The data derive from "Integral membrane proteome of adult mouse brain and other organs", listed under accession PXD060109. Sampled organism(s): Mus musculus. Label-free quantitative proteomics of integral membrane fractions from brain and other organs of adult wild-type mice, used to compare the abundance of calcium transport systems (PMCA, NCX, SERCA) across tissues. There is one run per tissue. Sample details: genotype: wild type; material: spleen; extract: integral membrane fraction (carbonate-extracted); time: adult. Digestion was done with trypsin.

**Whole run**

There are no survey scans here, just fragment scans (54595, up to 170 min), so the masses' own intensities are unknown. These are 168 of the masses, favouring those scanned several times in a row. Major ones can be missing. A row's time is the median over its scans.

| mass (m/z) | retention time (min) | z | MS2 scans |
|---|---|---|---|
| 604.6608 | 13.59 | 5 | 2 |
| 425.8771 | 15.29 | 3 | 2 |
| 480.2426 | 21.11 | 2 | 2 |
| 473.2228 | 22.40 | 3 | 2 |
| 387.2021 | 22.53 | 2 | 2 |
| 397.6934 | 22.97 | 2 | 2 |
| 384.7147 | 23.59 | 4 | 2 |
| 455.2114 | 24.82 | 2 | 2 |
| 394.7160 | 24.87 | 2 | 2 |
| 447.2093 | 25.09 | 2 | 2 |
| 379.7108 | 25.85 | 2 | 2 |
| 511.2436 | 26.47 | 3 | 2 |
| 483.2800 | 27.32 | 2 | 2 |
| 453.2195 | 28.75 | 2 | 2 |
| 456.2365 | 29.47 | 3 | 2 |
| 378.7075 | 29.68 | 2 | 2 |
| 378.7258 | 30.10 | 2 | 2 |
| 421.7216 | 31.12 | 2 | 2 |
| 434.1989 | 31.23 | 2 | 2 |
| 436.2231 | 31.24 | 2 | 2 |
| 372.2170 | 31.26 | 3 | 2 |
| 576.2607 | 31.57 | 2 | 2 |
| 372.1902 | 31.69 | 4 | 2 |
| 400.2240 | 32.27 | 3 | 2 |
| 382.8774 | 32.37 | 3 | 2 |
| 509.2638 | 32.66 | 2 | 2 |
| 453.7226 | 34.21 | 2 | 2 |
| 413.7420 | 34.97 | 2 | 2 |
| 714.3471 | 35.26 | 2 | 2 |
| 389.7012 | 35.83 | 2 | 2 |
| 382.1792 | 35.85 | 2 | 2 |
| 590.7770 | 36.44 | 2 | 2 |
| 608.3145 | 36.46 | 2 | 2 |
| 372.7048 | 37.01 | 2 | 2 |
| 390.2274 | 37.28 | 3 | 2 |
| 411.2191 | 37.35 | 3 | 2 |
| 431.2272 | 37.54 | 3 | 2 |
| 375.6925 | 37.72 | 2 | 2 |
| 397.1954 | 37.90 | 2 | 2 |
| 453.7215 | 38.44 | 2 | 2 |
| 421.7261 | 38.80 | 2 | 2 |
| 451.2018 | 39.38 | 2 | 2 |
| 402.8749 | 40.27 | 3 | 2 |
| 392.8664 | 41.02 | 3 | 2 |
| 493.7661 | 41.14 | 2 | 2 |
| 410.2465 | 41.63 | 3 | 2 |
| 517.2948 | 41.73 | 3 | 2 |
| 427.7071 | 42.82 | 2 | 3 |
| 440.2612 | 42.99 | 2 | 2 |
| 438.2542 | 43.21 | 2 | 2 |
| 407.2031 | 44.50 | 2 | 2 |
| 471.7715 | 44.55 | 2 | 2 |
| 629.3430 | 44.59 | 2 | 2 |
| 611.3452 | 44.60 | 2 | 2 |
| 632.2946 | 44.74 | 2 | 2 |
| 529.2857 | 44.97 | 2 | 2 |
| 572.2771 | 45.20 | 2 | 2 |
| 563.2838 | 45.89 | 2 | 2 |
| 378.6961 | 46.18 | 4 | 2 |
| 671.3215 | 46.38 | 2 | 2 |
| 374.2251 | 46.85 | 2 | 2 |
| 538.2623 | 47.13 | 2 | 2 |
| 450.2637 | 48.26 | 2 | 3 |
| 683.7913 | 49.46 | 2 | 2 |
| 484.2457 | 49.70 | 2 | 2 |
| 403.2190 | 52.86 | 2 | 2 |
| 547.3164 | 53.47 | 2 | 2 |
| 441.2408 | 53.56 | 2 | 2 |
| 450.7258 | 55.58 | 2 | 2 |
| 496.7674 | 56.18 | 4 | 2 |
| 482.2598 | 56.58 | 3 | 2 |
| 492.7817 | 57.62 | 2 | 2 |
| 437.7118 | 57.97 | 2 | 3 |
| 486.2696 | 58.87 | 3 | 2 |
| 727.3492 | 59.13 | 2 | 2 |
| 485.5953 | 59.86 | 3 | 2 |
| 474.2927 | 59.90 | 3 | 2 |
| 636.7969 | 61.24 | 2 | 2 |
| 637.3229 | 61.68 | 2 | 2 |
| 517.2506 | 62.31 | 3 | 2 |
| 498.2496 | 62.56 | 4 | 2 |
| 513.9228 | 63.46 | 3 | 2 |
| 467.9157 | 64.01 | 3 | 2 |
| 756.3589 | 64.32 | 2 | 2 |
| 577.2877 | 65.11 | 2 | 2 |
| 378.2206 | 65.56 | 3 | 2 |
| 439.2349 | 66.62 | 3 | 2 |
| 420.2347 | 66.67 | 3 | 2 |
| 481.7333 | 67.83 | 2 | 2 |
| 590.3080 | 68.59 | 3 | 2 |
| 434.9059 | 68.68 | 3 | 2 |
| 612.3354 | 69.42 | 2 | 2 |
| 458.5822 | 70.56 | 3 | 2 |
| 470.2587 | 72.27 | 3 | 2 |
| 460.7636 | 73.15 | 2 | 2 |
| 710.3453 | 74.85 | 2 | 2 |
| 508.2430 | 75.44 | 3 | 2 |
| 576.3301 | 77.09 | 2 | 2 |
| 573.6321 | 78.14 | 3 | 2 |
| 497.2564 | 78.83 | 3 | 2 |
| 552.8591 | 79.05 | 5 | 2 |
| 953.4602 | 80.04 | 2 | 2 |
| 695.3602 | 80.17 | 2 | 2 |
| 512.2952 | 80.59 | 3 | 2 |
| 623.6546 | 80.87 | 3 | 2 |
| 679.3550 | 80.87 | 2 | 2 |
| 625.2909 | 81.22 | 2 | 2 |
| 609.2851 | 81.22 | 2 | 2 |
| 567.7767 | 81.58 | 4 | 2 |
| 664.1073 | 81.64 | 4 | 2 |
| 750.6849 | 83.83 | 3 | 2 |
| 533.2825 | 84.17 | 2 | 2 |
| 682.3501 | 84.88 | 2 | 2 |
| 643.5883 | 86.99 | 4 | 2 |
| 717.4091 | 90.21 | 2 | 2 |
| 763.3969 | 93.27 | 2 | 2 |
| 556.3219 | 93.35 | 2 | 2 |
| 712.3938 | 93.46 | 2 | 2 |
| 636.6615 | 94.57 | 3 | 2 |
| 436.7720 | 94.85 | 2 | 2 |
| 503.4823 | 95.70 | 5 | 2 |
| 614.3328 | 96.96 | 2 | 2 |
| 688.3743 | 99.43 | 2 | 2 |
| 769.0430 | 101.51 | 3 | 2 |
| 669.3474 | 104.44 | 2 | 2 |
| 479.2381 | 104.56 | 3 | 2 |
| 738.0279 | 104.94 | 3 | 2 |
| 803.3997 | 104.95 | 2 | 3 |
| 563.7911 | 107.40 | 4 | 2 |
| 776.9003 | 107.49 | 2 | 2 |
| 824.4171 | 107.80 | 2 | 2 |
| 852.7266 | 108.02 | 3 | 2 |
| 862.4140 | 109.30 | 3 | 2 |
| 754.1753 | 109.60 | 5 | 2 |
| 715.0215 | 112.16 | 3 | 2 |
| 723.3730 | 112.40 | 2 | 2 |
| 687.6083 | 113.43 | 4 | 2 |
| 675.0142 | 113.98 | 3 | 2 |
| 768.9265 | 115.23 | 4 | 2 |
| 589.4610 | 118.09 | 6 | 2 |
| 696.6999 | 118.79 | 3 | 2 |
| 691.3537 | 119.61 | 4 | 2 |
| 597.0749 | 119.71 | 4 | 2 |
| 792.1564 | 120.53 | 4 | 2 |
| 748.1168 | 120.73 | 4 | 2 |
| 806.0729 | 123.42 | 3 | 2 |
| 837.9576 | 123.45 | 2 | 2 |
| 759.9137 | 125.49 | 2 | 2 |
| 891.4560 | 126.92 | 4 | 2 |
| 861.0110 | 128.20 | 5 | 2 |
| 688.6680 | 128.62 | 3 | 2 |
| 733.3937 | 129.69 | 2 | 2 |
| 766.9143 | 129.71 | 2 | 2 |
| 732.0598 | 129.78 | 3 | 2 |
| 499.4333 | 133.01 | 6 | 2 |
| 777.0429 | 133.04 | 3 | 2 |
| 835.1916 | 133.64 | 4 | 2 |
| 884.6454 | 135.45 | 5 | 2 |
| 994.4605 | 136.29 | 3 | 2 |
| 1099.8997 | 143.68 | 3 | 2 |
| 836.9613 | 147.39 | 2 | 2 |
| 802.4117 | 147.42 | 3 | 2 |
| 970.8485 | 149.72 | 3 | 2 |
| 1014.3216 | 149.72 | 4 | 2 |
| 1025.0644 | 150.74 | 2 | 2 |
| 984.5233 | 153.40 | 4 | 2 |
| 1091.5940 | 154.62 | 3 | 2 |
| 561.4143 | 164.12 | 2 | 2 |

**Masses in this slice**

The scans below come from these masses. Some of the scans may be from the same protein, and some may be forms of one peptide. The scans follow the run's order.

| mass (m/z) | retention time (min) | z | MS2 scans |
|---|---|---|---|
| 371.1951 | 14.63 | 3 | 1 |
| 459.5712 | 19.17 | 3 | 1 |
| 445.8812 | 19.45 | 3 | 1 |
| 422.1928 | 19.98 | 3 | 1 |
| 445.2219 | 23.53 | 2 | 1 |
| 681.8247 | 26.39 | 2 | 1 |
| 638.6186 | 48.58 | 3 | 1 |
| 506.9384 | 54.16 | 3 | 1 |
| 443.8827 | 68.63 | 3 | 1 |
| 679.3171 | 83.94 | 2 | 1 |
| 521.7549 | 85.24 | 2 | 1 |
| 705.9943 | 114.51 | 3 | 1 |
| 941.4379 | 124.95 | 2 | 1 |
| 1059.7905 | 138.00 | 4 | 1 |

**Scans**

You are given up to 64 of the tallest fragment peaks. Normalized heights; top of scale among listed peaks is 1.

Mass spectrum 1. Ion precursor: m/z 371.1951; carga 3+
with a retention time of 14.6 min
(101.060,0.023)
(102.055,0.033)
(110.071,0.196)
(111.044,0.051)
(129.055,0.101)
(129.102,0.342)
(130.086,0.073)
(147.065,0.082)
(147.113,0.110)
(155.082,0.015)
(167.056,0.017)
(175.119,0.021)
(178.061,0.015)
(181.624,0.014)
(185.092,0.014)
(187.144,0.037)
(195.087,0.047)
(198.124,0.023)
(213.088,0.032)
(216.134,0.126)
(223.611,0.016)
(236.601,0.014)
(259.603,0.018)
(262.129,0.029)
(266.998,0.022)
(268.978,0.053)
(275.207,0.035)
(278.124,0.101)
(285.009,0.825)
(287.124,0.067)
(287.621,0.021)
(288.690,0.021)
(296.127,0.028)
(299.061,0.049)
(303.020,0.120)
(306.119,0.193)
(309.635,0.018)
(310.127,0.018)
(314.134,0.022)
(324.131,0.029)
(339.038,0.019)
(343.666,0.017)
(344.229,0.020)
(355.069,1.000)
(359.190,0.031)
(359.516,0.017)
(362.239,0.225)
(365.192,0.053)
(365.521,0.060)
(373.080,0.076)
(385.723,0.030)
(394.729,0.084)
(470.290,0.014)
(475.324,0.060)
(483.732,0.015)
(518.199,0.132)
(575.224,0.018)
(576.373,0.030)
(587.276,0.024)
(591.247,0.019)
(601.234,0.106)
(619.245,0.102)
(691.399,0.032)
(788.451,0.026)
Matches: {"EGHPDTLSKK": 0.99}
Assigned peaks:
(101.060,0.023) ?
(102.055,0.033) a1
(110.071,0.196) imm(H)
(111.044,0.051) ?
(129.055,0.101) ?
(129.102,0.342) y1-18
(130.086,0.073) y1-17
(147.065,0.082) ?
(147.113,0.110) y1
(155.082,0.015) ?
(167.056,0.017) ?
(175.119,0.021) ?
(178.061,0.015) ?
(181.624,0.014) y3(2+)
(185.092,0.014) ?
(187.144,0.037) ?
(195.087,0.047) ?
(198.124,0.023) ?
(213.088,0.032) ?
(216.134,0.126) ?
(223.611,0.016) ?
(236.601,0.014) ?
(259.603,0.018) b5-18(2+)
(262.129,0.029) ?
(266.998,0.022) ?
(268.978,0.053) ?
(275.207,0.035) y2
(278.124,0.101) ?
(285.009,0.825) ?
(287.124,0.067) ?
(287.621,0.021) ?
(288.690,0.021) y5(2+)
(296.127,0.028) internal PDT-18
(299.061,0.049) ?
(303.020,0.120) ?
(306.119,0.193) b3-18
(309.635,0.018) ?
(310.127,0.018) b6-18(2+)
(314.134,0.022) internal PDT
(324.131,0.029) b3
(339.038,0.019) ?
(343.666,0.017) ?
(344.229,0.020) y3-18
(355.069,1.000) ?
(359.190,0.031) ?
(359.516,0.017) ?
(362.239,0.225) y3
(365.192,0.053) prec-18(3+)
(365.521,0.060) prec-17(3+)
(373.080,0.076) ?
(385.723,0.030) y7-18(2+)
(394.729,0.084) y7(2+)
(470.290,0.014) ?
(475.324,0.060) y4
(483.732,0.015) ?
(518.199,0.132) b5-18
(575.224,0.018) ?
(576.373,0.030) y5
(587.276,0.024) ?
(591.247,0.019) ?
(601.234,0.106) ?
(619.245,0.102) b6-18
(691.399,0.032) y6
(788.451,0.026) y7

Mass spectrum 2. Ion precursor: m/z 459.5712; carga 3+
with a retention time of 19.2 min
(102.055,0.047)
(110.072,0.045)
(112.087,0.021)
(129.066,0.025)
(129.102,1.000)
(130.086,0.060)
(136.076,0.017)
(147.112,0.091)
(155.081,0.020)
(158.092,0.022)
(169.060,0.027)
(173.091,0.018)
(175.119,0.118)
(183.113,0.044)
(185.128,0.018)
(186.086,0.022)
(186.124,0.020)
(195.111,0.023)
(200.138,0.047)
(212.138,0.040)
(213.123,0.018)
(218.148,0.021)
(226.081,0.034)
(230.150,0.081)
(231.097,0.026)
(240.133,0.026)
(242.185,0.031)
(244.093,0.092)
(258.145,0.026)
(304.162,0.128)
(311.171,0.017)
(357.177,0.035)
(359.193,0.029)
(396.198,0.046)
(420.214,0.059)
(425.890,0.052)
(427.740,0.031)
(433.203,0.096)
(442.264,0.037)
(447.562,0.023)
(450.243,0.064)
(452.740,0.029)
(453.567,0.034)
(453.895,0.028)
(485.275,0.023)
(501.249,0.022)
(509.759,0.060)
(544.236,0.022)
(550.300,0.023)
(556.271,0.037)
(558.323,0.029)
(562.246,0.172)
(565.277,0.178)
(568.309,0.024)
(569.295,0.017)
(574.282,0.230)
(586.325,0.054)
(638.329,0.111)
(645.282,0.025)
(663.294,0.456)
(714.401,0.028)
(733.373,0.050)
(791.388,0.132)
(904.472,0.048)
Matches: {"TKENLKTEEER": 0.99}
Assigned peaks:
(102.055,0.047) imm(E)
(110.072,0.045) ?
(112.087,0.021) imm(R-17)
(129.066,0.025) ?
(129.102,1.000) ?
(130.086,0.060) ?
(136.076,0.017) ?
(147.112,0.091) ?
(155.081,0.020) ?
(158.092,0.022) y1-17
(169.060,0.027) ?
(173.091,0.018) ?
(175.119,0.118) y1
(183.113,0.044) ?
(185.128,0.018) ?
(186.086,0.022) ?
(186.124,0.020) ?
(195.111,0.023) ?
(200.138,0.047) ?
(212.138,0.040) b2-18
(213.123,0.018) b2-17
(218.148,0.021) ?
(226.081,0.034) internal EN-18
(230.150,0.081) b2
(231.097,0.026) internal TE
(240.133,0.026) internal KE-18
(242.185,0.031) internal LK
(244.093,0.092) internal EN
(258.145,0.026) internal KE
(304.162,0.128) y2
(311.171,0.017) ?
(357.177,0.035) internal ENL
(359.193,0.029) b3
(396.198,0.046) y6(2+)
(420.214,0.059) ?
(425.890,0.052) y10(3+)
(427.740,0.031) ?
(433.203,0.096) y3
(442.264,0.037) ?
(447.562,0.023) ?
(450.243,0.064) ?
(452.740,0.029) y7(2+)
(453.567,0.034) prec-18(3+)
(453.895,0.028) prec-17(3+)
(485.275,0.023) ?
(501.249,0.022) y8-17(2+)
(509.759,0.060) y8(2+)
(544.236,0.022) y4-18
(550.300,0.023) ?
(556.271,0.037) ?
(558.323,0.029) a5
(562.246,0.172) y4
(565.277,0.178) y9-18(2+)
(568.309,0.024) b5-18
(569.295,0.017) b5-17
(574.282,0.230) y9(2+)
(586.325,0.054) b5
(638.329,0.111) y10(2+)
(645.282,0.025) y5-18
(663.294,0.456) y5
(714.401,0.028) ?
(733.373,0.050) ?
(791.388,0.132) y6
(904.472,0.048) y7

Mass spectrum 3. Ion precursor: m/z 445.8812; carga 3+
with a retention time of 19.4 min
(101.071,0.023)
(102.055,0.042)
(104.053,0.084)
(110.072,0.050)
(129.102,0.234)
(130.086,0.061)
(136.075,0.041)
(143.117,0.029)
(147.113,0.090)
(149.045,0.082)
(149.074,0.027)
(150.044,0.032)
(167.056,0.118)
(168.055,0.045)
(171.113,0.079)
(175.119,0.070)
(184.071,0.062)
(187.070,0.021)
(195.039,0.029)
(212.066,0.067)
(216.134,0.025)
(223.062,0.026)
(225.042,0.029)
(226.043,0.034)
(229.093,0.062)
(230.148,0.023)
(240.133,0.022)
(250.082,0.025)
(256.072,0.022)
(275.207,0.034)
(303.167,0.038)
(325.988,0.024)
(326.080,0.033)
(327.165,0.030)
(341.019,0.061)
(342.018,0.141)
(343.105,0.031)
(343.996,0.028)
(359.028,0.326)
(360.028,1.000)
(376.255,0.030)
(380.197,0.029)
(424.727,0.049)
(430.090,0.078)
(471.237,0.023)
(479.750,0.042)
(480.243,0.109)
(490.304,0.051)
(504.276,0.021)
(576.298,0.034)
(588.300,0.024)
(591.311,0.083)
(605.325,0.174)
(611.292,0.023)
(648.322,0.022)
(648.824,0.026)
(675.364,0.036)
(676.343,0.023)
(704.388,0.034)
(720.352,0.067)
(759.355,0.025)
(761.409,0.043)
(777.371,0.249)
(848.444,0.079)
Matches: {"NNMQSGVN[+0.9840]NTKK": 0.85, "NNMQSGVNN[+0.9840]TKK": 0.15}
The fragments leave the site open.
Assigned peaks for the first candidate:
(101.071,0.023) imm(Q)
(102.055,0.042) ?
(104.053,0.084) imm(M)
(110.072,0.050) ?
(129.102,0.234) y1-18
(130.086,0.061) y1-17
(136.075,0.041) ?
(143.117,0.029) ?
(147.113,0.090) y1
(149.045,0.082) ?
(149.074,0.027) ?
(150.044,0.032) ?
(167.056,0.118) ?
(168.055,0.045) ?
(171.113,0.079) ?
(175.119,0.070) ?
(184.071,0.062) ?
(187.070,0.021) ?
(195.039,0.029) ?
(212.066,0.067) b2-17
(216.134,0.025) ?
(223.062,0.026) ?
(225.042,0.029) ?
(226.043,0.034) ?
(229.093,0.062) b2
(230.148,0.023) ?
(240.133,0.022) ?
(250.082,0.025) ?
(256.072,0.022) ?
(275.207,0.034) y2
(303.167,0.038) y5(2+)
(325.988,0.024) ?
(326.080,0.033) ?
(327.165,0.030) ?
(341.019,0.061) ?
(342.018,0.141) ?
(343.105,0.031) b3-17
(343.996,0.028) ?
(359.028,0.326) ?
(360.028,1.000) ?
(376.255,0.030) y3
(380.197,0.029) ?
(424.727,0.049) y8(2+)
(430.090,0.078) ?
(471.237,0.023) ?
(479.750,0.042) y9-18(2+)
(480.243,0.109) y9-17(2+)
(490.304,0.051) y4
(504.276,0.021) ?
(576.298,0.034) ?
(588.300,0.024) y5-17
(591.311,0.083) ?
(605.325,0.174) y5
(611.292,0.023) y11(2+)
(648.322,0.022) ?
(648.824,0.026) ?
(675.364,0.036) ?
(676.343,0.023) ?
(704.388,0.034) y6
(720.352,0.067) ?
(759.355,0.025) ?
(761.409,0.043) y7
(777.371,0.249) ?
(848.444,0.079) y8

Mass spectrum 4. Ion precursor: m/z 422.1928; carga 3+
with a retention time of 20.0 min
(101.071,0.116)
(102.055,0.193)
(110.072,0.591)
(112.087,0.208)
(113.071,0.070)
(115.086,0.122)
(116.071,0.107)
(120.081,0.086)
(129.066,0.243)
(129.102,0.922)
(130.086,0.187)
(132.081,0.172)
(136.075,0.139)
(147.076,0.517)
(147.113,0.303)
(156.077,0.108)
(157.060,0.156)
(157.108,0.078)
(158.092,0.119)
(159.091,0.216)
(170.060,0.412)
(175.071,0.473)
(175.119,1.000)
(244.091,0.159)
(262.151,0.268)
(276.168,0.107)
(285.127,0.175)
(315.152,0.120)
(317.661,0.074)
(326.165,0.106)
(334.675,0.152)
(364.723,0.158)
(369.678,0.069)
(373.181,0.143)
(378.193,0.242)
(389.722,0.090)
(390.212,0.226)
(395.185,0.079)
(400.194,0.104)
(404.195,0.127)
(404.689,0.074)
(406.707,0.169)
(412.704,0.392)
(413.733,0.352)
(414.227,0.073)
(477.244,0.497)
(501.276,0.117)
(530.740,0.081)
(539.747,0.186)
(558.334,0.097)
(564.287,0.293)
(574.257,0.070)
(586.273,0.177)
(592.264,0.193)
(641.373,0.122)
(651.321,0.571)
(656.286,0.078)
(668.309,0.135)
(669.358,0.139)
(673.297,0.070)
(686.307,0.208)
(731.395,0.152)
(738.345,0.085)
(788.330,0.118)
Matches: {"WRQDSDSQSR": 0.99}
Assigned peaks:
(101.071,0.116) imm(Q)
(102.055,0.193) ?
(110.072,0.591) ?
(112.087,0.208) imm(R-17)
(113.071,0.070) ?
(115.086,0.122) ?
(116.071,0.107) ?
(120.081,0.086) ?
(129.066,0.243) ?
(129.102,0.922) ?
(130.086,0.187) ?
(132.081,0.172) ?
(136.075,0.139) ?
(147.076,0.517) ?
(147.113,0.303) ?
(156.077,0.108) ?
(157.060,0.156) ?
(157.108,0.078) y1-18
(158.092,0.119) y1-17
(159.091,0.216) imm(W)
(170.060,0.412) ?
(175.071,0.473) ?
(175.119,1.000) y1
(244.091,0.159) ?
(262.151,0.268) y2
(276.168,0.107) ?
(285.127,0.175) b4-17(2+)
(315.152,0.120) ?
(317.661,0.074) ?
(326.165,0.106) b2-17
(334.675,0.152) ?
(364.723,0.158) ?
(369.678,0.069) ?
(373.181,0.143) y3-17
(378.193,0.242) ?
(389.722,0.090) ?
(390.212,0.226) y3
(395.185,0.079) ?
(400.194,0.104) internal RQD
(404.195,0.127) ?
(404.689,0.074) ?
(406.707,0.169) ?
(412.704,0.392) ?
(413.733,0.352) ?
(414.227,0.073) ?
(477.244,0.497) y4
(501.276,0.117) ?
(530.740,0.081) y9-18(2+)
(539.747,0.186) y9(2+)
(558.334,0.097) ?
(564.287,0.293) ?
(574.257,0.070) y5-18
(586.273,0.177) b4
(592.264,0.193) y5
(641.373,0.122) ?
(651.321,0.571) ?
(656.286,0.078) b5-17
(668.309,0.135) ?
(669.358,0.139) ?
(673.297,0.070) b5
(686.307,0.208) ?
(731.395,0.152) ?
(738.345,0.085) ?
(788.330,0.118) b6

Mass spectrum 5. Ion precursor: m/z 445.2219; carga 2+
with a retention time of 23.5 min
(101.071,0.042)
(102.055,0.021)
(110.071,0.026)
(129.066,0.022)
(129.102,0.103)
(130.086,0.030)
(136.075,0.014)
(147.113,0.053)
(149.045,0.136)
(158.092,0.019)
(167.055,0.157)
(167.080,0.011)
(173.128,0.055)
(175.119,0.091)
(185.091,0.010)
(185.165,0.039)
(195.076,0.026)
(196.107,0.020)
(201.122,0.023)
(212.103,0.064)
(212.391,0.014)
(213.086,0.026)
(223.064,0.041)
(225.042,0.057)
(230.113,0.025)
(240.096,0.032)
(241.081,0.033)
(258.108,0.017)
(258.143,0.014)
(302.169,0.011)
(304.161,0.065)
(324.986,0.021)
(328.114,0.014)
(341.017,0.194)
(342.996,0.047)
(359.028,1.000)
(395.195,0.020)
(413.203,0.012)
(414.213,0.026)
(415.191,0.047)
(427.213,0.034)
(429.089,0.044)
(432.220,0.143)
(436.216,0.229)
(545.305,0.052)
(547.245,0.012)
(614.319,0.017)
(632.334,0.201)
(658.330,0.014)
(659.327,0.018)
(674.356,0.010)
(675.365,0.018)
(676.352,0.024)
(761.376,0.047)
Matches: {"QESLQER": 0.99}
Assigned peaks:
(101.071,0.042) a1
(102.055,0.021) imm(E)
(110.071,0.026) ?
(129.066,0.022) ?
(129.102,0.103) ?
(130.086,0.030) ?
(136.075,0.014) ?
(147.113,0.053) ?
(149.045,0.136) ?
(158.092,0.019) y1-17
(167.055,0.157) ?
(167.080,0.011) ?
(173.128,0.055) ?
(175.119,0.091) y1
(185.091,0.010) ?
(185.165,0.039) ?
(195.076,0.026) ?
(196.107,0.020) ?
(201.122,0.023) ?
(212.103,0.064) ?
(212.391,0.014) ?
(213.086,0.026) ?
(223.064,0.041) ?
(225.042,0.057) ?
(230.113,0.025) a2
(240.096,0.032) b2-18
(241.081,0.033) b2-17
(258.108,0.017) b2
(258.143,0.014) ?
(302.169,0.011) ?
(304.161,0.065) y2
(324.986,0.021) ?
(328.114,0.014) b3-17
(341.017,0.194) ?
(342.996,0.047) ?
(359.028,1.000) ?
(395.195,0.020) ?
(413.203,0.012) ?
(414.213,0.026) y3-18
(415.191,0.047) y3-17
(427.213,0.034) ?
(429.089,0.044) ?
(432.220,0.143) y3
(436.216,0.229) prec-18(2+)
(545.305,0.052) y4
(547.245,0.012) ?
(614.319,0.017) y5-18
(632.334,0.201) y5
(658.330,0.014) ?
(659.327,0.018) ?
(674.356,0.010) ?
(675.365,0.018) ?
(676.352,0.024) ?
(761.376,0.047) y6

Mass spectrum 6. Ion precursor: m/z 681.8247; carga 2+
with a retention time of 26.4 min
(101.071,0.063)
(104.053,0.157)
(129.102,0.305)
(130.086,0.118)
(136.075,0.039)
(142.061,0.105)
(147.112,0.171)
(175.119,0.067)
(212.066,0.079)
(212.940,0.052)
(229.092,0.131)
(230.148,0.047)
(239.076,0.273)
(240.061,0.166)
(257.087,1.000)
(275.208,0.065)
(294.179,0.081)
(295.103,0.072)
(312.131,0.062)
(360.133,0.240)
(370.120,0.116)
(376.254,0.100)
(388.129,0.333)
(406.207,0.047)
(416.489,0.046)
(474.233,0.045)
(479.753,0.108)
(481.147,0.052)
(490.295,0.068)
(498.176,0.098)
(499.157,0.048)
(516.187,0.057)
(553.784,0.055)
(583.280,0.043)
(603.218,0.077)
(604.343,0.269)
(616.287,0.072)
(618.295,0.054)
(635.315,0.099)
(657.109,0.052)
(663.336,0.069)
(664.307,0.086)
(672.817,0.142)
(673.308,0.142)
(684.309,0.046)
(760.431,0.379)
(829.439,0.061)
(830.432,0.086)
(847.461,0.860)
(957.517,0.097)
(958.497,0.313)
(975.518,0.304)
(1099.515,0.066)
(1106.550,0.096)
Against scan 3, the neutral mass is about 27.01 Da heavier. Recurring here: that scan's y1, y2, y3 and y4.
Matches: {"[+27.9949]-NNMQSGVNNTKK": 0.80}
Assigned peaks:
(101.071,0.063) imm(Q)
(104.053,0.157) imm(M)
(129.102,0.305) y1-18
(130.086,0.118) y1-17
(136.075,0.039) ?
(142.061,0.105) ?
(147.112,0.171) y1
(175.119,0.067) ?
(212.066,0.079) ?
(212.940,0.052) ?
(229.092,0.131) a2
(230.148,0.047) internal TK
(239.076,0.273) b2-18
(240.061,0.166) b2-17
(257.087,1.000) b2
(275.208,0.065) y2
(294.179,0.081) ?
(295.103,0.072) ?
(312.131,0.062) ?
(360.133,0.240) a3
(370.120,0.116) b3-18
(376.254,0.100) y3
(388.129,0.333) b3
(406.207,0.047) ?
(416.489,0.046) ?
(474.233,0.045) ?
(479.753,0.108) y9-17(2+)
(481.147,0.052) ?
(490.295,0.068) y4
(498.176,0.098) b4-18
(499.157,0.048) b4-17
(516.187,0.057) b4
(553.784,0.055) y10(2+)
(583.280,0.043) ?
(603.218,0.077) b5
(604.343,0.269) y5
(616.287,0.072) ?
(618.295,0.054) ?
(635.315,0.099) ?
(657.109,0.052) ?
(663.336,0.069) ?
(664.307,0.086) ?
(672.817,0.142) prec-18(2+)
(673.308,0.142) prec-17(2+)
(684.309,0.046) ?
(760.431,0.379) y7
(829.439,0.061) ?
(830.432,0.086) y8-17
(847.461,0.860) y8
(957.517,0.097) y9-18
(958.497,0.313) y9-17
(975.518,0.304) y9
(1099.515,0.066) ?
(1106.550,0.096) y10

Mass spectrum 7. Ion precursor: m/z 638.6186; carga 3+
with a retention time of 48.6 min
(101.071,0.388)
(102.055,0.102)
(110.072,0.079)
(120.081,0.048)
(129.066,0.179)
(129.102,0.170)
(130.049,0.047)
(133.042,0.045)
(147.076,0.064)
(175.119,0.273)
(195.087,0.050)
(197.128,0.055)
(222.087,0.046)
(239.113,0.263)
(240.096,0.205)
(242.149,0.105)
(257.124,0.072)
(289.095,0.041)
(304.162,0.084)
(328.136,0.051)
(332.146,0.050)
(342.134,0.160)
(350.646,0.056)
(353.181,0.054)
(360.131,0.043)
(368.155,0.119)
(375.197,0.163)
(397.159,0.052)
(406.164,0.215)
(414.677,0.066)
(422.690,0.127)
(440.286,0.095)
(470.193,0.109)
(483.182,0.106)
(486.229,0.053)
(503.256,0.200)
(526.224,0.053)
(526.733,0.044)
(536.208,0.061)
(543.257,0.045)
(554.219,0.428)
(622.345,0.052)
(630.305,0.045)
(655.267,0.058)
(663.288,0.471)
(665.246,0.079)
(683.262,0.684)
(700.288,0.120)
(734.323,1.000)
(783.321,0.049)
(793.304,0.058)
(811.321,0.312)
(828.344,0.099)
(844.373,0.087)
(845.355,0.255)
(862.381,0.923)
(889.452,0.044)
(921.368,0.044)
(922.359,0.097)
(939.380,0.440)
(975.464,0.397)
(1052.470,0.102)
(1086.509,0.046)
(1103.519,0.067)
Matches: {"THEDAEQQLQAC[+57.0215]QAER": 0.99}
Assigned peaks:
(101.071,0.388) imm(Q)
(102.055,0.102) imm(E)
(110.072,0.079) imm(H)
(120.081,0.048) ?
(129.066,0.179) ?
(129.102,0.170) ?
(130.049,0.047) ?
(133.042,0.045) imm(C(cam))
(147.076,0.064) ?
(175.119,0.273) y1
(195.087,0.050) ?
(197.128,0.055) ?
(222.087,0.046) ?
(239.113,0.263) b2
(240.096,0.205) ?
(242.149,0.105) internal QL
(257.124,0.072) internal QQ
(289.095,0.041) internal C[+57.0215]Q
(304.162,0.084) y2
(328.136,0.051) ?
(332.146,0.050) y5(2+)
(342.134,0.160) b6(2+)
(350.646,0.056) ?
(353.181,0.054) ?
(360.131,0.043) internal QAC[+57.0215]
(368.155,0.119) b3
(375.197,0.163) y3
(397.159,0.052) b7-18(2+)
(406.164,0.215) b7(2+)
(414.677,0.066) ?
(422.690,0.127) y7-18(2+)
(440.286,0.095) ?
(470.193,0.109) b8(2+)
(483.182,0.106) b4
(486.229,0.053) y4-17
(503.256,0.200) y4
(526.224,0.053) a5
(526.733,0.044) b9(2+)
(536.208,0.061) b5-18
(543.257,0.045) y9-18(2+)
(554.219,0.428) b5
(622.345,0.052) ?
(630.305,0.045) ?
(655.267,0.058) a6
(663.288,0.471) y5
(665.246,0.079) b6-18
(683.262,0.684) b6
(700.288,0.120) ?
(734.323,1.000) y6
(783.321,0.049) a7
(793.304,0.058) b7-18
(811.321,0.312) b7
(828.344,0.099) ?
(844.373,0.087) y7-18
(845.355,0.255) y7-17
(862.381,0.923) y7
(889.452,0.044) ?
(921.368,0.044) b8-18
(922.359,0.097) b8-17
(939.380,0.440) b8
(975.464,0.397) y8
(1052.470,0.102) b9
(1086.509,0.046) ?
(1103.519,0.067) y9

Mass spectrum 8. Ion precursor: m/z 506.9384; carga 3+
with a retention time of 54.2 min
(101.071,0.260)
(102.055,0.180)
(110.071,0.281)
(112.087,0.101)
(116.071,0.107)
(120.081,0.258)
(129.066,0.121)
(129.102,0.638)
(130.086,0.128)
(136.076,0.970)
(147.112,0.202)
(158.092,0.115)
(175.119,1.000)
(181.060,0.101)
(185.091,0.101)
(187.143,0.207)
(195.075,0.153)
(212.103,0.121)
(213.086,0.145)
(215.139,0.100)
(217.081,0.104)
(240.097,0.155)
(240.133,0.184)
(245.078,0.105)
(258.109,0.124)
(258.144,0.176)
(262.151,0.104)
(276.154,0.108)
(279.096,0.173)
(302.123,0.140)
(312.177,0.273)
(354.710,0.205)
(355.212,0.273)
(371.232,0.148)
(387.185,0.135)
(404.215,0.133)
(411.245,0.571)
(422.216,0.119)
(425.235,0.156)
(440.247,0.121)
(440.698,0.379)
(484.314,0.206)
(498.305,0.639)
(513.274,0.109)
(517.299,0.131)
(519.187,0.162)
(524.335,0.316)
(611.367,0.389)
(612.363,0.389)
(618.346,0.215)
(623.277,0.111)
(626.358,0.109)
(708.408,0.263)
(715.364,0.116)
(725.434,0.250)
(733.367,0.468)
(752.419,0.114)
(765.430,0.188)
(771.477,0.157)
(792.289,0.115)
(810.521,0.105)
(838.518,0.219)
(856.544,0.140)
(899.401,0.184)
Matches: {"KELISSQDTLQEK": 0.99}
Assigned peaks:
(101.071,0.260) imm(Q)
(102.055,0.180) imm(E)
(110.071,0.281) ?
(112.087,0.101) ?
(116.071,0.107) ?
(120.081,0.258) ?
(129.066,0.121) ?
(129.102,0.638) y1-18
(130.086,0.128) y1-17
(136.076,0.970) ?
(147.112,0.202) y1
(158.092,0.115) ?
(175.119,1.000) ?
(181.060,0.101) ?
(185.091,0.101) ?
(187.143,0.207) ?
(195.075,0.153) ?
(212.103,0.121) ?
(213.086,0.145) ?
(215.139,0.100) ?
(217.081,0.104) ?
(240.097,0.155) ?
(240.133,0.184) b2-18
(245.078,0.105) ?
(258.109,0.124) ?
(258.144,0.176) b2
(262.151,0.104) ?
(276.154,0.108) y2
(279.096,0.173) ?
(302.123,0.140) ?
(312.177,0.273) ?
(354.710,0.205) ?
(355.212,0.273) ?
(371.232,0.148) b3
(387.185,0.135) y3-17
(404.215,0.133) y3
(411.245,0.571) ?
(422.216,0.119) y7-18(2+)
(425.235,0.156) ?
(440.247,0.121) ?
(440.698,0.379) ?
(484.314,0.206) b4
(498.305,0.639) ?
(513.274,0.109) ?
(517.299,0.131) y4
(519.187,0.162) ?
(524.335,0.316) ?
(611.367,0.389) ?
(612.363,0.389) ?
(618.346,0.215) y5
(623.277,0.111) ?
(626.358,0.109) ?
(708.408,0.263) ?
(715.364,0.116) y6-18
(725.434,0.250) ?
(733.367,0.468) y6
(752.419,0.114) ?
(765.430,0.188) ?
(771.477,0.157) ?
(792.289,0.115) ?
(810.521,0.105) ?
(838.518,0.219) ?
(856.544,0.140) ?
(899.401,0.184) ?

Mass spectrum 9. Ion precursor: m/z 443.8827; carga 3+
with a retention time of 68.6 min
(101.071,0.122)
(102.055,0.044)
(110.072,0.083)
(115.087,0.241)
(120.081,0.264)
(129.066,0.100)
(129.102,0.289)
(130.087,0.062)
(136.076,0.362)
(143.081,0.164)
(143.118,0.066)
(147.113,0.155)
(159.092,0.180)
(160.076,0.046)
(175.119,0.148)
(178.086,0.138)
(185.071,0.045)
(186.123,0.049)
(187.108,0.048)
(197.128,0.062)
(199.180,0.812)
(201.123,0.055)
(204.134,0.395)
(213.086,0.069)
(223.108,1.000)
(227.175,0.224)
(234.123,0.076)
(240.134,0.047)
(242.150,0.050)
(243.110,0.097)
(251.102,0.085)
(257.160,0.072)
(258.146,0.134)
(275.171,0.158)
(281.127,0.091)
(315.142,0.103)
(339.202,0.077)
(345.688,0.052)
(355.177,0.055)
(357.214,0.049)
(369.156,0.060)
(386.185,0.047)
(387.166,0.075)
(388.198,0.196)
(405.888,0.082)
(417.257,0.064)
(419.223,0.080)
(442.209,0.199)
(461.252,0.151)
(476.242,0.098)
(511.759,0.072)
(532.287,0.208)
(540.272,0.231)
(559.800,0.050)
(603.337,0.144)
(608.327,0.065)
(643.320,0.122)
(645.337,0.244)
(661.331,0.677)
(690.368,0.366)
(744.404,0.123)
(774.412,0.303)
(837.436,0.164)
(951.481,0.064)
Matches: {"SYGANFSWNKR": 0.99}
Assigned peaks:
(101.071,0.122) ?
(102.055,0.044) ?
(110.072,0.083) ?
(115.087,0.241) ?
(120.081,0.264) imm(F)
(129.066,0.100) ?
(129.102,0.289) ?
(130.087,0.062) ?
(136.076,0.362) imm(Y)
(143.081,0.164) ?
(143.118,0.066) ?
(147.113,0.155) ?
(159.092,0.180) imm(W)
(160.076,0.046) ?
(175.119,0.148) y1
(178.086,0.138) ?
(185.071,0.045) ?
(186.123,0.049) ?
(187.108,0.048) ?
(197.128,0.062) ?
(199.180,0.812) ?
(201.123,0.055) ?
(204.134,0.395) ?
(213.086,0.069) ?
(223.108,1.000) a2
(227.175,0.224) ?
(234.123,0.076) ?
(240.134,0.047) ?
(242.150,0.050) ?
(243.110,0.097) internal GAN
(251.102,0.085) b2
(257.160,0.072) ?
(258.146,0.134) ?
(275.171,0.158) ?
(281.127,0.091) ?
(315.142,0.103) ?
(339.202,0.077) ?
(345.688,0.052) y5(2+)
(355.177,0.055) ?
(357.214,0.049) ?
(369.156,0.060) ?
(386.185,0.047) ?
(387.166,0.075) ?
(388.198,0.196) ?
(405.888,0.082) ?
(417.257,0.064) y3
(419.223,0.080) y6(2+)
(442.209,0.199) ?
(461.252,0.151) ?
(476.242,0.098) y7(2+)
(511.759,0.072) y8(2+)
(532.287,0.208) ?
(540.272,0.231) y9(2+)
(559.800,0.050) ?
(603.337,0.144) y4
(608.327,0.065) ?
(643.320,0.122) ?
(645.337,0.244) ?
(661.331,0.677) ?
(690.368,0.366) y5
(744.404,0.123) ?
(774.412,0.303) ?
(837.436,0.164) y6
(951.481,0.064) y7

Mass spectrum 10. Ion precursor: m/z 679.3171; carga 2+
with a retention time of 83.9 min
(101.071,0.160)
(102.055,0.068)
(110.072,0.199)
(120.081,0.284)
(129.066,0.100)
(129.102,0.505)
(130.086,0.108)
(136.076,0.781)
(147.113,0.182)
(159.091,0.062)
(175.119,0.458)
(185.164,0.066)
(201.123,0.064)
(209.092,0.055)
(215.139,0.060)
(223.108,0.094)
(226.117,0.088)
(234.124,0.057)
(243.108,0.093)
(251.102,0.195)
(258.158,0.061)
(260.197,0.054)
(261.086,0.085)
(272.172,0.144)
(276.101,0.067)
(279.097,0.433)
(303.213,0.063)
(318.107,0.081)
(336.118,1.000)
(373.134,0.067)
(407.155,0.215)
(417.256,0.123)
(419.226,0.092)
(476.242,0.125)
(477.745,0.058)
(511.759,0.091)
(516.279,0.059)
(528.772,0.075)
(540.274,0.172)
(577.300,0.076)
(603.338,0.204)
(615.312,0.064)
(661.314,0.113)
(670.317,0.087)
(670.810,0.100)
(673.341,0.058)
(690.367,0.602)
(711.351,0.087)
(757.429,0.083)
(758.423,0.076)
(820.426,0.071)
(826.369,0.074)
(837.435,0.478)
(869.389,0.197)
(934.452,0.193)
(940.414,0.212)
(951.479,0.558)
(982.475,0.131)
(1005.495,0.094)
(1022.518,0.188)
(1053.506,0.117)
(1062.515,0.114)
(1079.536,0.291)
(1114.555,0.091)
Relative to scan 9, this peptide measures about 27.99 Da heavier. Recurring here: scan 9's y4, y5, y6, y6(2+), y7, y7(2+), y8(2+) and y9(2+). Shifted by that mass: scan 9's b2 to 279.097.
Matches: {"[+27.9949]-SYGANFSWNKR": 0.80, "S[+27.9949]YGANFSWNKR": 0.10}
The fragments leave the site open.
Assigned peaks for the first candidate:
(101.071,0.160) internal GA-28
(102.055,0.068) ?
(110.072,0.199) ?
(120.081,0.284) imm(F)
(129.066,0.100) internal GA
(129.102,0.505) ?
(130.086,0.108) ?
(136.076,0.781) imm(Y)
(147.113,0.182) ?
(159.091,0.062) imm(W)
(175.119,0.458) y1
(185.164,0.066) ?
(201.123,0.064) ?
(209.092,0.055) ?
(215.139,0.060) ?
(223.108,0.094) ?
(226.117,0.088) ?
(234.124,0.057) ?
(243.108,0.093) internal GAN
(251.102,0.195) a2
(258.158,0.061) ?
(260.197,0.054) ?
(261.086,0.085) b2-18
(272.172,0.144) ?
(276.101,0.067) ?
(279.097,0.433) b2
(303.213,0.063) y2
(318.107,0.081) b3-18
(336.118,1.000) b3
(373.134,0.067) ?
(407.155,0.215) b4
(417.256,0.123) y3
(419.226,0.092) y6(2+)
(476.242,0.125) y7(2+)
(477.745,0.058) ?
(511.759,0.091) y8(2+)
(516.279,0.059) ?
(528.772,0.075) ?
(540.274,0.172) y9(2+)
(577.300,0.076) ?
(603.338,0.204) y4
(615.312,0.064) ?
(661.314,0.113) ?
(670.317,0.087) prec-18(2+)
(670.810,0.100) prec-17(2+)
(673.341,0.058) y5-17
(690.367,0.602) y5
(711.351,0.087) ?
(757.429,0.083) ?
(758.423,0.076) ?
(820.426,0.071) ?
(826.369,0.074) ?
(837.435,0.478) y6
(869.389,0.197) ?
(934.452,0.193) y7-17
(940.414,0.212) ?
(951.479,0.558) y7
(982.475,0.131) ?
(1005.495,0.094) y8-17
(1022.518,0.188) y8
(1053.506,0.117) ?
(1062.515,0.114) y9-17
(1079.536,0.291) y9
(1114.555,0.091) ?

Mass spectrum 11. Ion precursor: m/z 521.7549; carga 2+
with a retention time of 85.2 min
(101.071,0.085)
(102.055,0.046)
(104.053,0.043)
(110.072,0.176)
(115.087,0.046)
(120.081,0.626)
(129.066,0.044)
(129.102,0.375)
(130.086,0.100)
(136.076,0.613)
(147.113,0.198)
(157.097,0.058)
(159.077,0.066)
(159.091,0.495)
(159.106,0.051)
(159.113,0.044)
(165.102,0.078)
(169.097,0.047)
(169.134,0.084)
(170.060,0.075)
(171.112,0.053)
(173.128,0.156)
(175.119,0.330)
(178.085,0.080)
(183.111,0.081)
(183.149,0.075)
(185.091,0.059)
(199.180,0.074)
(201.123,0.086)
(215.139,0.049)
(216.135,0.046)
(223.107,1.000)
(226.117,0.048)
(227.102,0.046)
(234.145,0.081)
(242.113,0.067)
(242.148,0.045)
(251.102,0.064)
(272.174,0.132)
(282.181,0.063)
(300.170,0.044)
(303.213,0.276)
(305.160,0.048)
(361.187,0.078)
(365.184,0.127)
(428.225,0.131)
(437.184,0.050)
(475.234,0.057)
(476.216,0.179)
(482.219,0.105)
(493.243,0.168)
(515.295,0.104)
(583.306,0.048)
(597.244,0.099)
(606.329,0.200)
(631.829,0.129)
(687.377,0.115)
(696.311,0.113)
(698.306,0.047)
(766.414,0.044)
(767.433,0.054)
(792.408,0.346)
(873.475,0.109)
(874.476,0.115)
Matches: {"SYWIQMSK": 0.99}
Assigned peaks:
(101.071,0.085) imm(Q)
(102.055,0.046) ?
(104.053,0.043) imm(M)
(110.072,0.176) ?
(115.087,0.046) ?
(120.081,0.626) ?
(129.066,0.044) ?
(129.102,0.375) y1-18
(130.086,0.100) y1-17
(136.076,0.613) imm(Y)
(147.113,0.198) y1
(157.097,0.058) ?
(159.077,0.066) ?
(159.091,0.495) imm(W)
(159.106,0.051) ?
(159.113,0.044) ?
(165.102,0.078) ?
(169.097,0.047) ?
(169.134,0.084) ?
(170.060,0.075) ?
(171.112,0.053) ?
(173.128,0.156) ?
(175.119,0.330) ?
(178.085,0.080) ?
(183.111,0.081) ?
(183.149,0.075) ?
(185.091,0.059) ?
(199.180,0.074) ?
(201.123,0.086) ?
(215.139,0.049) ?
(216.135,0.046) y2-18
(223.107,1.000) a2
(226.117,0.048) ?
(227.102,0.046) ?
(234.145,0.081) y2
(242.113,0.067) ?
(242.148,0.045) internal IQ
(251.102,0.064) b2
(272.174,0.132) internal WI-28
(282.181,0.063) ?
(300.170,0.044) internal WI
(303.213,0.276) ?
(305.160,0.048) ?
(361.187,0.078) ?
(365.184,0.127) y3
(428.225,0.131) ?
(437.184,0.050) b3
(475.234,0.057) y4-18
(476.216,0.179) y4-17
(482.219,0.105) ?
(493.243,0.168) y4
(515.295,0.104) ?
(583.306,0.048) ?
(597.244,0.099) ?
(606.329,0.200) y5
(631.829,0.129) ?
(687.377,0.115) ?
(696.311,0.113) ?
(698.306,0.047) ?
(766.414,0.044) ?
(767.433,0.054) ?
(792.408,0.346) y6
(873.475,0.109) ?
(874.476,0.115) ?

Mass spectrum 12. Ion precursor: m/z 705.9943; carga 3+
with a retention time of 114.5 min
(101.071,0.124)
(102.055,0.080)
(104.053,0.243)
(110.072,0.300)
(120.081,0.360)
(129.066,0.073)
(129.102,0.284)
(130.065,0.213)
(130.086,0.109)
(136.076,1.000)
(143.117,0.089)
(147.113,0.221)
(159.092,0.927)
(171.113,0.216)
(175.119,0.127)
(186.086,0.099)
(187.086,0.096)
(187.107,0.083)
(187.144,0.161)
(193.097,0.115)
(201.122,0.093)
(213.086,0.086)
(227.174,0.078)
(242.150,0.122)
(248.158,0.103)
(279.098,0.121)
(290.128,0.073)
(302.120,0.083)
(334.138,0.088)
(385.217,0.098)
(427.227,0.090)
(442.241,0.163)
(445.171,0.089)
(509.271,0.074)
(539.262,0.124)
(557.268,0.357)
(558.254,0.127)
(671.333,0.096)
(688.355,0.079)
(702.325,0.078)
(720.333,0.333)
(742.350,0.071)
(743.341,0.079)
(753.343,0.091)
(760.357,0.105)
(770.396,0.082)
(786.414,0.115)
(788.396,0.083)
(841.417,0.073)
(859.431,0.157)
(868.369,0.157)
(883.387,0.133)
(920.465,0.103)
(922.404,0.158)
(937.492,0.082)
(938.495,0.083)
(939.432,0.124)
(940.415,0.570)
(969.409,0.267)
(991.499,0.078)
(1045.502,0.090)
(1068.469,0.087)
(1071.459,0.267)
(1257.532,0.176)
Matches: {"DSNGAILVYDVTDEDSFQK": 0.99}
Assigned peaks:
(101.071,0.124) imm(Q)
(102.055,0.080) imm(E)
(104.053,0.243) ?
(110.072,0.300) ?
(120.081,0.360) imm(F)
(129.066,0.073) ?
(129.102,0.284) y1-18
(130.065,0.213) ?
(130.086,0.109) y1-17
(136.076,1.000) imm(Y)
(143.117,0.089) ?
(147.113,0.221) y1
(159.092,0.927) ?
(171.113,0.216) ?
(175.119,0.127) ?
(186.086,0.099) ?
(187.086,0.096) ?
(187.107,0.083) ?
(187.144,0.161) ?
(193.097,0.115) ?
(201.122,0.093) ?
(213.086,0.086) ?
(227.174,0.078) ?
(242.150,0.122) internal GAI
(248.158,0.103) ?
(279.098,0.121) ?
(290.128,0.073) ?
(302.120,0.083) ?
(334.138,0.088) ?
(385.217,0.098) ?
(427.227,0.090) ?
(442.241,0.163) ?
(445.171,0.089) b5
(509.271,0.074) y4
(539.262,0.124) ?
(557.268,0.357) ?
(558.254,0.127) b6
(671.333,0.096) b7
(688.355,0.079) ?
(702.325,0.078) ?
(720.333,0.333) ?
(742.350,0.071) ?
(743.341,0.079) ?
(753.343,0.091) y6
(760.357,0.105) ?
(770.396,0.082) b8
(786.414,0.115) ?
(788.396,0.083) ?
(841.417,0.073) ?
(859.431,0.157) ?
(868.369,0.157) y7
(883.387,0.133) ?
(920.465,0.103) ?
(922.404,0.158) ?
(937.492,0.082) ?
(938.495,0.083) ?
(939.432,0.124) ?
(940.415,0.570) ?
(969.409,0.267) y8
(991.499,0.078) ?
(1045.502,0.090) ?
(1068.469,0.087) y9
(1071.459,0.267) ?
(1257.532,0.176) ?

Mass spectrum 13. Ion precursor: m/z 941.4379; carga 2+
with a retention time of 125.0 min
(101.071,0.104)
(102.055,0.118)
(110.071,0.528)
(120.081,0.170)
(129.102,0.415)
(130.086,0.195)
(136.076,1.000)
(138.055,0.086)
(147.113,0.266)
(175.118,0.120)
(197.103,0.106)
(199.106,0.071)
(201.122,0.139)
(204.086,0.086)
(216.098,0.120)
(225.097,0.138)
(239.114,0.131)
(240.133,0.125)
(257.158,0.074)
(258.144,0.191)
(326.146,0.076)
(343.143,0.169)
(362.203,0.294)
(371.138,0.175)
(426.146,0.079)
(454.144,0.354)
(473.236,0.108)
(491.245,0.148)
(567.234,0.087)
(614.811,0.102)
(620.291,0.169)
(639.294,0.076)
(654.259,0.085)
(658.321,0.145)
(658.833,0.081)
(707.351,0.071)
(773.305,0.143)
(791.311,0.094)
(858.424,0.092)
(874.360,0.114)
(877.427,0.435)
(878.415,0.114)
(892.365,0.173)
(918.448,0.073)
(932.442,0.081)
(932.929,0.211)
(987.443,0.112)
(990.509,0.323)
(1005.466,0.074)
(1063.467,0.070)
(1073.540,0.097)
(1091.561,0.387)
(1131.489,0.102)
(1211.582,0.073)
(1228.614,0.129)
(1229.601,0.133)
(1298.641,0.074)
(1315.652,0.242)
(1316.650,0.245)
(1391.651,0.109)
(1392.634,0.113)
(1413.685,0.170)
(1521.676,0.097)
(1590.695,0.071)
Matches: {"C[+39.9949]FYISHTLGSLEESQK": 0.70}
Assigned peaks:
(101.071,0.104) imm(Q)
(102.055,0.118) imm(E)
(110.071,0.528) imm(H)
(120.081,0.170) imm(F)
(129.102,0.415) y1-18
(130.086,0.195) y1-17
(136.076,1.000) imm(Y)
(138.055,0.086) ?
(147.113,0.266) y1
(175.118,0.120) ?
(197.103,0.106) internal SH-28
(199.106,0.071) ?
(201.122,0.139) internal IS
(204.086,0.086) ?
(216.098,0.120) internal SQ
(225.097,0.138) internal SH
(239.114,0.131) internal HT
(240.133,0.125) ?
(257.158,0.074) y2-18
(258.144,0.191) y2-17
(326.146,0.076) internal SHT
(343.143,0.169) ?
(362.203,0.294) y3
(371.138,0.175) ?
(426.146,0.079) a3
(454.144,0.354) b3
(473.236,0.108) y4-18
(491.245,0.148) y4
(567.234,0.087) b4
(614.811,0.102) y11(2+)
(620.291,0.169) y5
(639.294,0.076) ?
(654.259,0.085) b5
(658.321,0.145) y12(2+)
(658.833,0.081) ?
(707.351,0.071) ?
(773.305,0.143) b6-18
(791.311,0.094) b6
(858.424,0.092) ?
(874.360,0.114) b7-18
(877.427,0.435) y8
(878.415,0.114) ?
(892.365,0.173) b7
(918.448,0.073) ?
(932.442,0.081) prec-18(2+)
(932.929,0.211) prec-17(2+)
(987.443,0.112) b8-18
(990.509,0.323) y9
(1005.466,0.074) ?
(1063.467,0.070) ?
(1073.540,0.097) y10-18
(1091.561,0.387) y10
(1131.489,0.102) b10-18
(1211.582,0.073) y11-17
(1228.614,0.129) y11
(1229.601,0.133) ?
(1298.641,0.074) ?
(1315.652,0.242) y12
(1316.650,0.245) y12 isotope
(1391.651,0.109) ?
(1392.634,0.113) ?
(1413.685,0.170) ?
(1521.676,0.097) ?
(1590.695,0.071) ?

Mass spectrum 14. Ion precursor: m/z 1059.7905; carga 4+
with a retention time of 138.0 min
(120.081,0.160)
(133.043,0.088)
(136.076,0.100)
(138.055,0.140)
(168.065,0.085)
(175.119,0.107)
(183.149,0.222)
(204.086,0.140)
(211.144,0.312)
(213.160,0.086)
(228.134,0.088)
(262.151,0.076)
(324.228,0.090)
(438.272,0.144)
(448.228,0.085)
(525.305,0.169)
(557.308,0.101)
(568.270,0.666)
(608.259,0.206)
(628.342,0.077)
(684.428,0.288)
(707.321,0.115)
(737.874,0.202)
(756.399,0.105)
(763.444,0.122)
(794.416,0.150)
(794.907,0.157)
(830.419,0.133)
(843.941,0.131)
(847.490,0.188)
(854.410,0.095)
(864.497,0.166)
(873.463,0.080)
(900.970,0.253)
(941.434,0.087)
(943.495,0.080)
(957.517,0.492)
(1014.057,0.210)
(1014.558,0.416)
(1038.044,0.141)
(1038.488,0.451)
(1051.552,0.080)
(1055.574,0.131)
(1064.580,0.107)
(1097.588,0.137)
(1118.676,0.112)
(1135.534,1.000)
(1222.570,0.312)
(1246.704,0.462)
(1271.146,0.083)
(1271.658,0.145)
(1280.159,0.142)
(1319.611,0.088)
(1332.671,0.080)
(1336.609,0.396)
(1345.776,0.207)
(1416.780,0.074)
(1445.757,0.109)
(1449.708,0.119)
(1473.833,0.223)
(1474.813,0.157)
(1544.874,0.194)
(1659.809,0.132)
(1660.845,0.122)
Matches: {"VLISNHVTPFDHNIVNLLTTC[+57.0215]STPLLNSPPSFVC[+57.0215]WSR": 0.99}
Assigned peaks:
(120.081,0.160) imm(F)
(133.043,0.088) imm(C(cam))
(136.076,0.100) ?
(138.055,0.140) ?
(168.065,0.085) ?
(175.119,0.107) y1
(183.149,0.222) internal PL-28
(204.086,0.140) ?
(211.144,0.312) internal PL
(213.160,0.086) b2
(228.134,0.088) internal NI
(262.151,0.076) y2
(324.228,0.090) internal PLL
(438.272,0.144) internal PLLN
(448.228,0.085) y3
(525.305,0.169) internal PLLNS
(557.308,0.101) ?
(568.270,0.666) y9(2+)
(608.259,0.206) y4
(628.342,0.077) ?
(684.428,0.288) ?
(707.321,0.115) y5
(737.874,0.202) b13(2+)
(756.399,0.105) ?
(763.444,0.122) b7
(794.416,0.150) b14(2+)
(794.907,0.157) ?
(830.419,0.133) y14(2+)
(843.941,0.131) b15(2+)
(847.490,0.188) ?
(854.410,0.095) y6
(864.497,0.166) b8
(873.463,0.080) ?
(900.970,0.253) b16(2+)
(941.434,0.087) y7
(943.495,0.080) ?
(957.517,0.492) b17(2+)
(1014.057,0.210) b18(2+)
(1014.558,0.416) b18(2+) isotope
(1038.044,0.141) ?
(1038.488,0.451) y8
(1051.552,0.080) ?
(1055.574,0.131) b19-18(2+)
(1064.580,0.107) b19(2+)
(1097.588,0.137) ?
(1118.676,0.112) ?
(1135.534,1.000) y9
(1222.570,0.312) y10
(1246.704,0.462) ?
(1271.146,0.083) ?
(1271.658,0.145) ?
(1280.159,0.142) b23-18(2+)
(1319.611,0.088) ?
(1332.671,0.080) ?
(1336.609,0.396) y11
(1345.776,0.207) ?
(1416.780,0.074) ?
(1445.757,0.109) ?
(1449.708,0.119) y12
(1473.833,0.223) ?
(1474.813,0.157) ?
(1544.874,0.194) ?
(1659.809,0.132) y14
(1660.845,0.122) ?

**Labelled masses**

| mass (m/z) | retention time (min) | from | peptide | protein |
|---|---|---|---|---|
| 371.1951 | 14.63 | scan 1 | EGHPDTLSKK | S100a9 |
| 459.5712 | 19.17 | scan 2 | TKENLKTEEER | Cd72 |
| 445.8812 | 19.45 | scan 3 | NNMQSGVN[+0.9840]NTKK (site uncertain) | Ndufs4 |
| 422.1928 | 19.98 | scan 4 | WRQDSDSQSR | Cd72 |
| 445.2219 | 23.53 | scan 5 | QESLQER | Aup1 |
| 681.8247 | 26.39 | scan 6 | [+27.9949]-NNMQSGVNNTKK (uncertain) | Ndufs4, if the peptide is right |
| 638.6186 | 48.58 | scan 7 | THEDAEQQLQAC[+57.0215]QAER | Cd72 |
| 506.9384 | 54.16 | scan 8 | KELISSQDTLQEK | Cd72 |
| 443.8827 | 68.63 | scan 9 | SYGANFSWNKR | Ndufs4 |
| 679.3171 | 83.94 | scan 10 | [+27.9949]-SYGANFSWNKR (site uncertain) | Ndufs4 |
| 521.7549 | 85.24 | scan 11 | SYWIQMSK | Cd72 |
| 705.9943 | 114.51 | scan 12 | DSNGAILVYDVTDEDSFQK | Rab21 |
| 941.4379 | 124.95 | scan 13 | C[+39.9949]FYISHTLGSLEESQK (uncertain) | Cd72, if the peptide is right |
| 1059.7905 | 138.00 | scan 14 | VLISNHVTPFDHNIVNLLTTC[+57.0215]STPLLNSPPSFVC[+57.0215]WSR | Aup1 |

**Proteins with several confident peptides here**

- Scans 2, 4, 7, 8 and 11: 5 peptides of B-cell differentiation antigen CD72 (Cd72, P21855). These scans cover residues 162-174, 177-192, 195-205, 295-302 and 304-313 of its 354 residues. Scan 13 may belong here too.
- Scans 3, 9 and 10: 2 peptides of NADH dehydrogenase [ubiquinone] iron-sulfur protein 4, mitochondrial (Ndufs4, Q9CXZ1). These scans cover residues 85-96 and 159-169 of its 175 residues. Scan 6 may belong here too.
- Scans 5 and 14: 2 peptides of Lipid droplet-regulating VLDL assembly factor AUP1 (Aup1, P70295). These scans cover residues 91-127 and 383-389 of its 410 residues.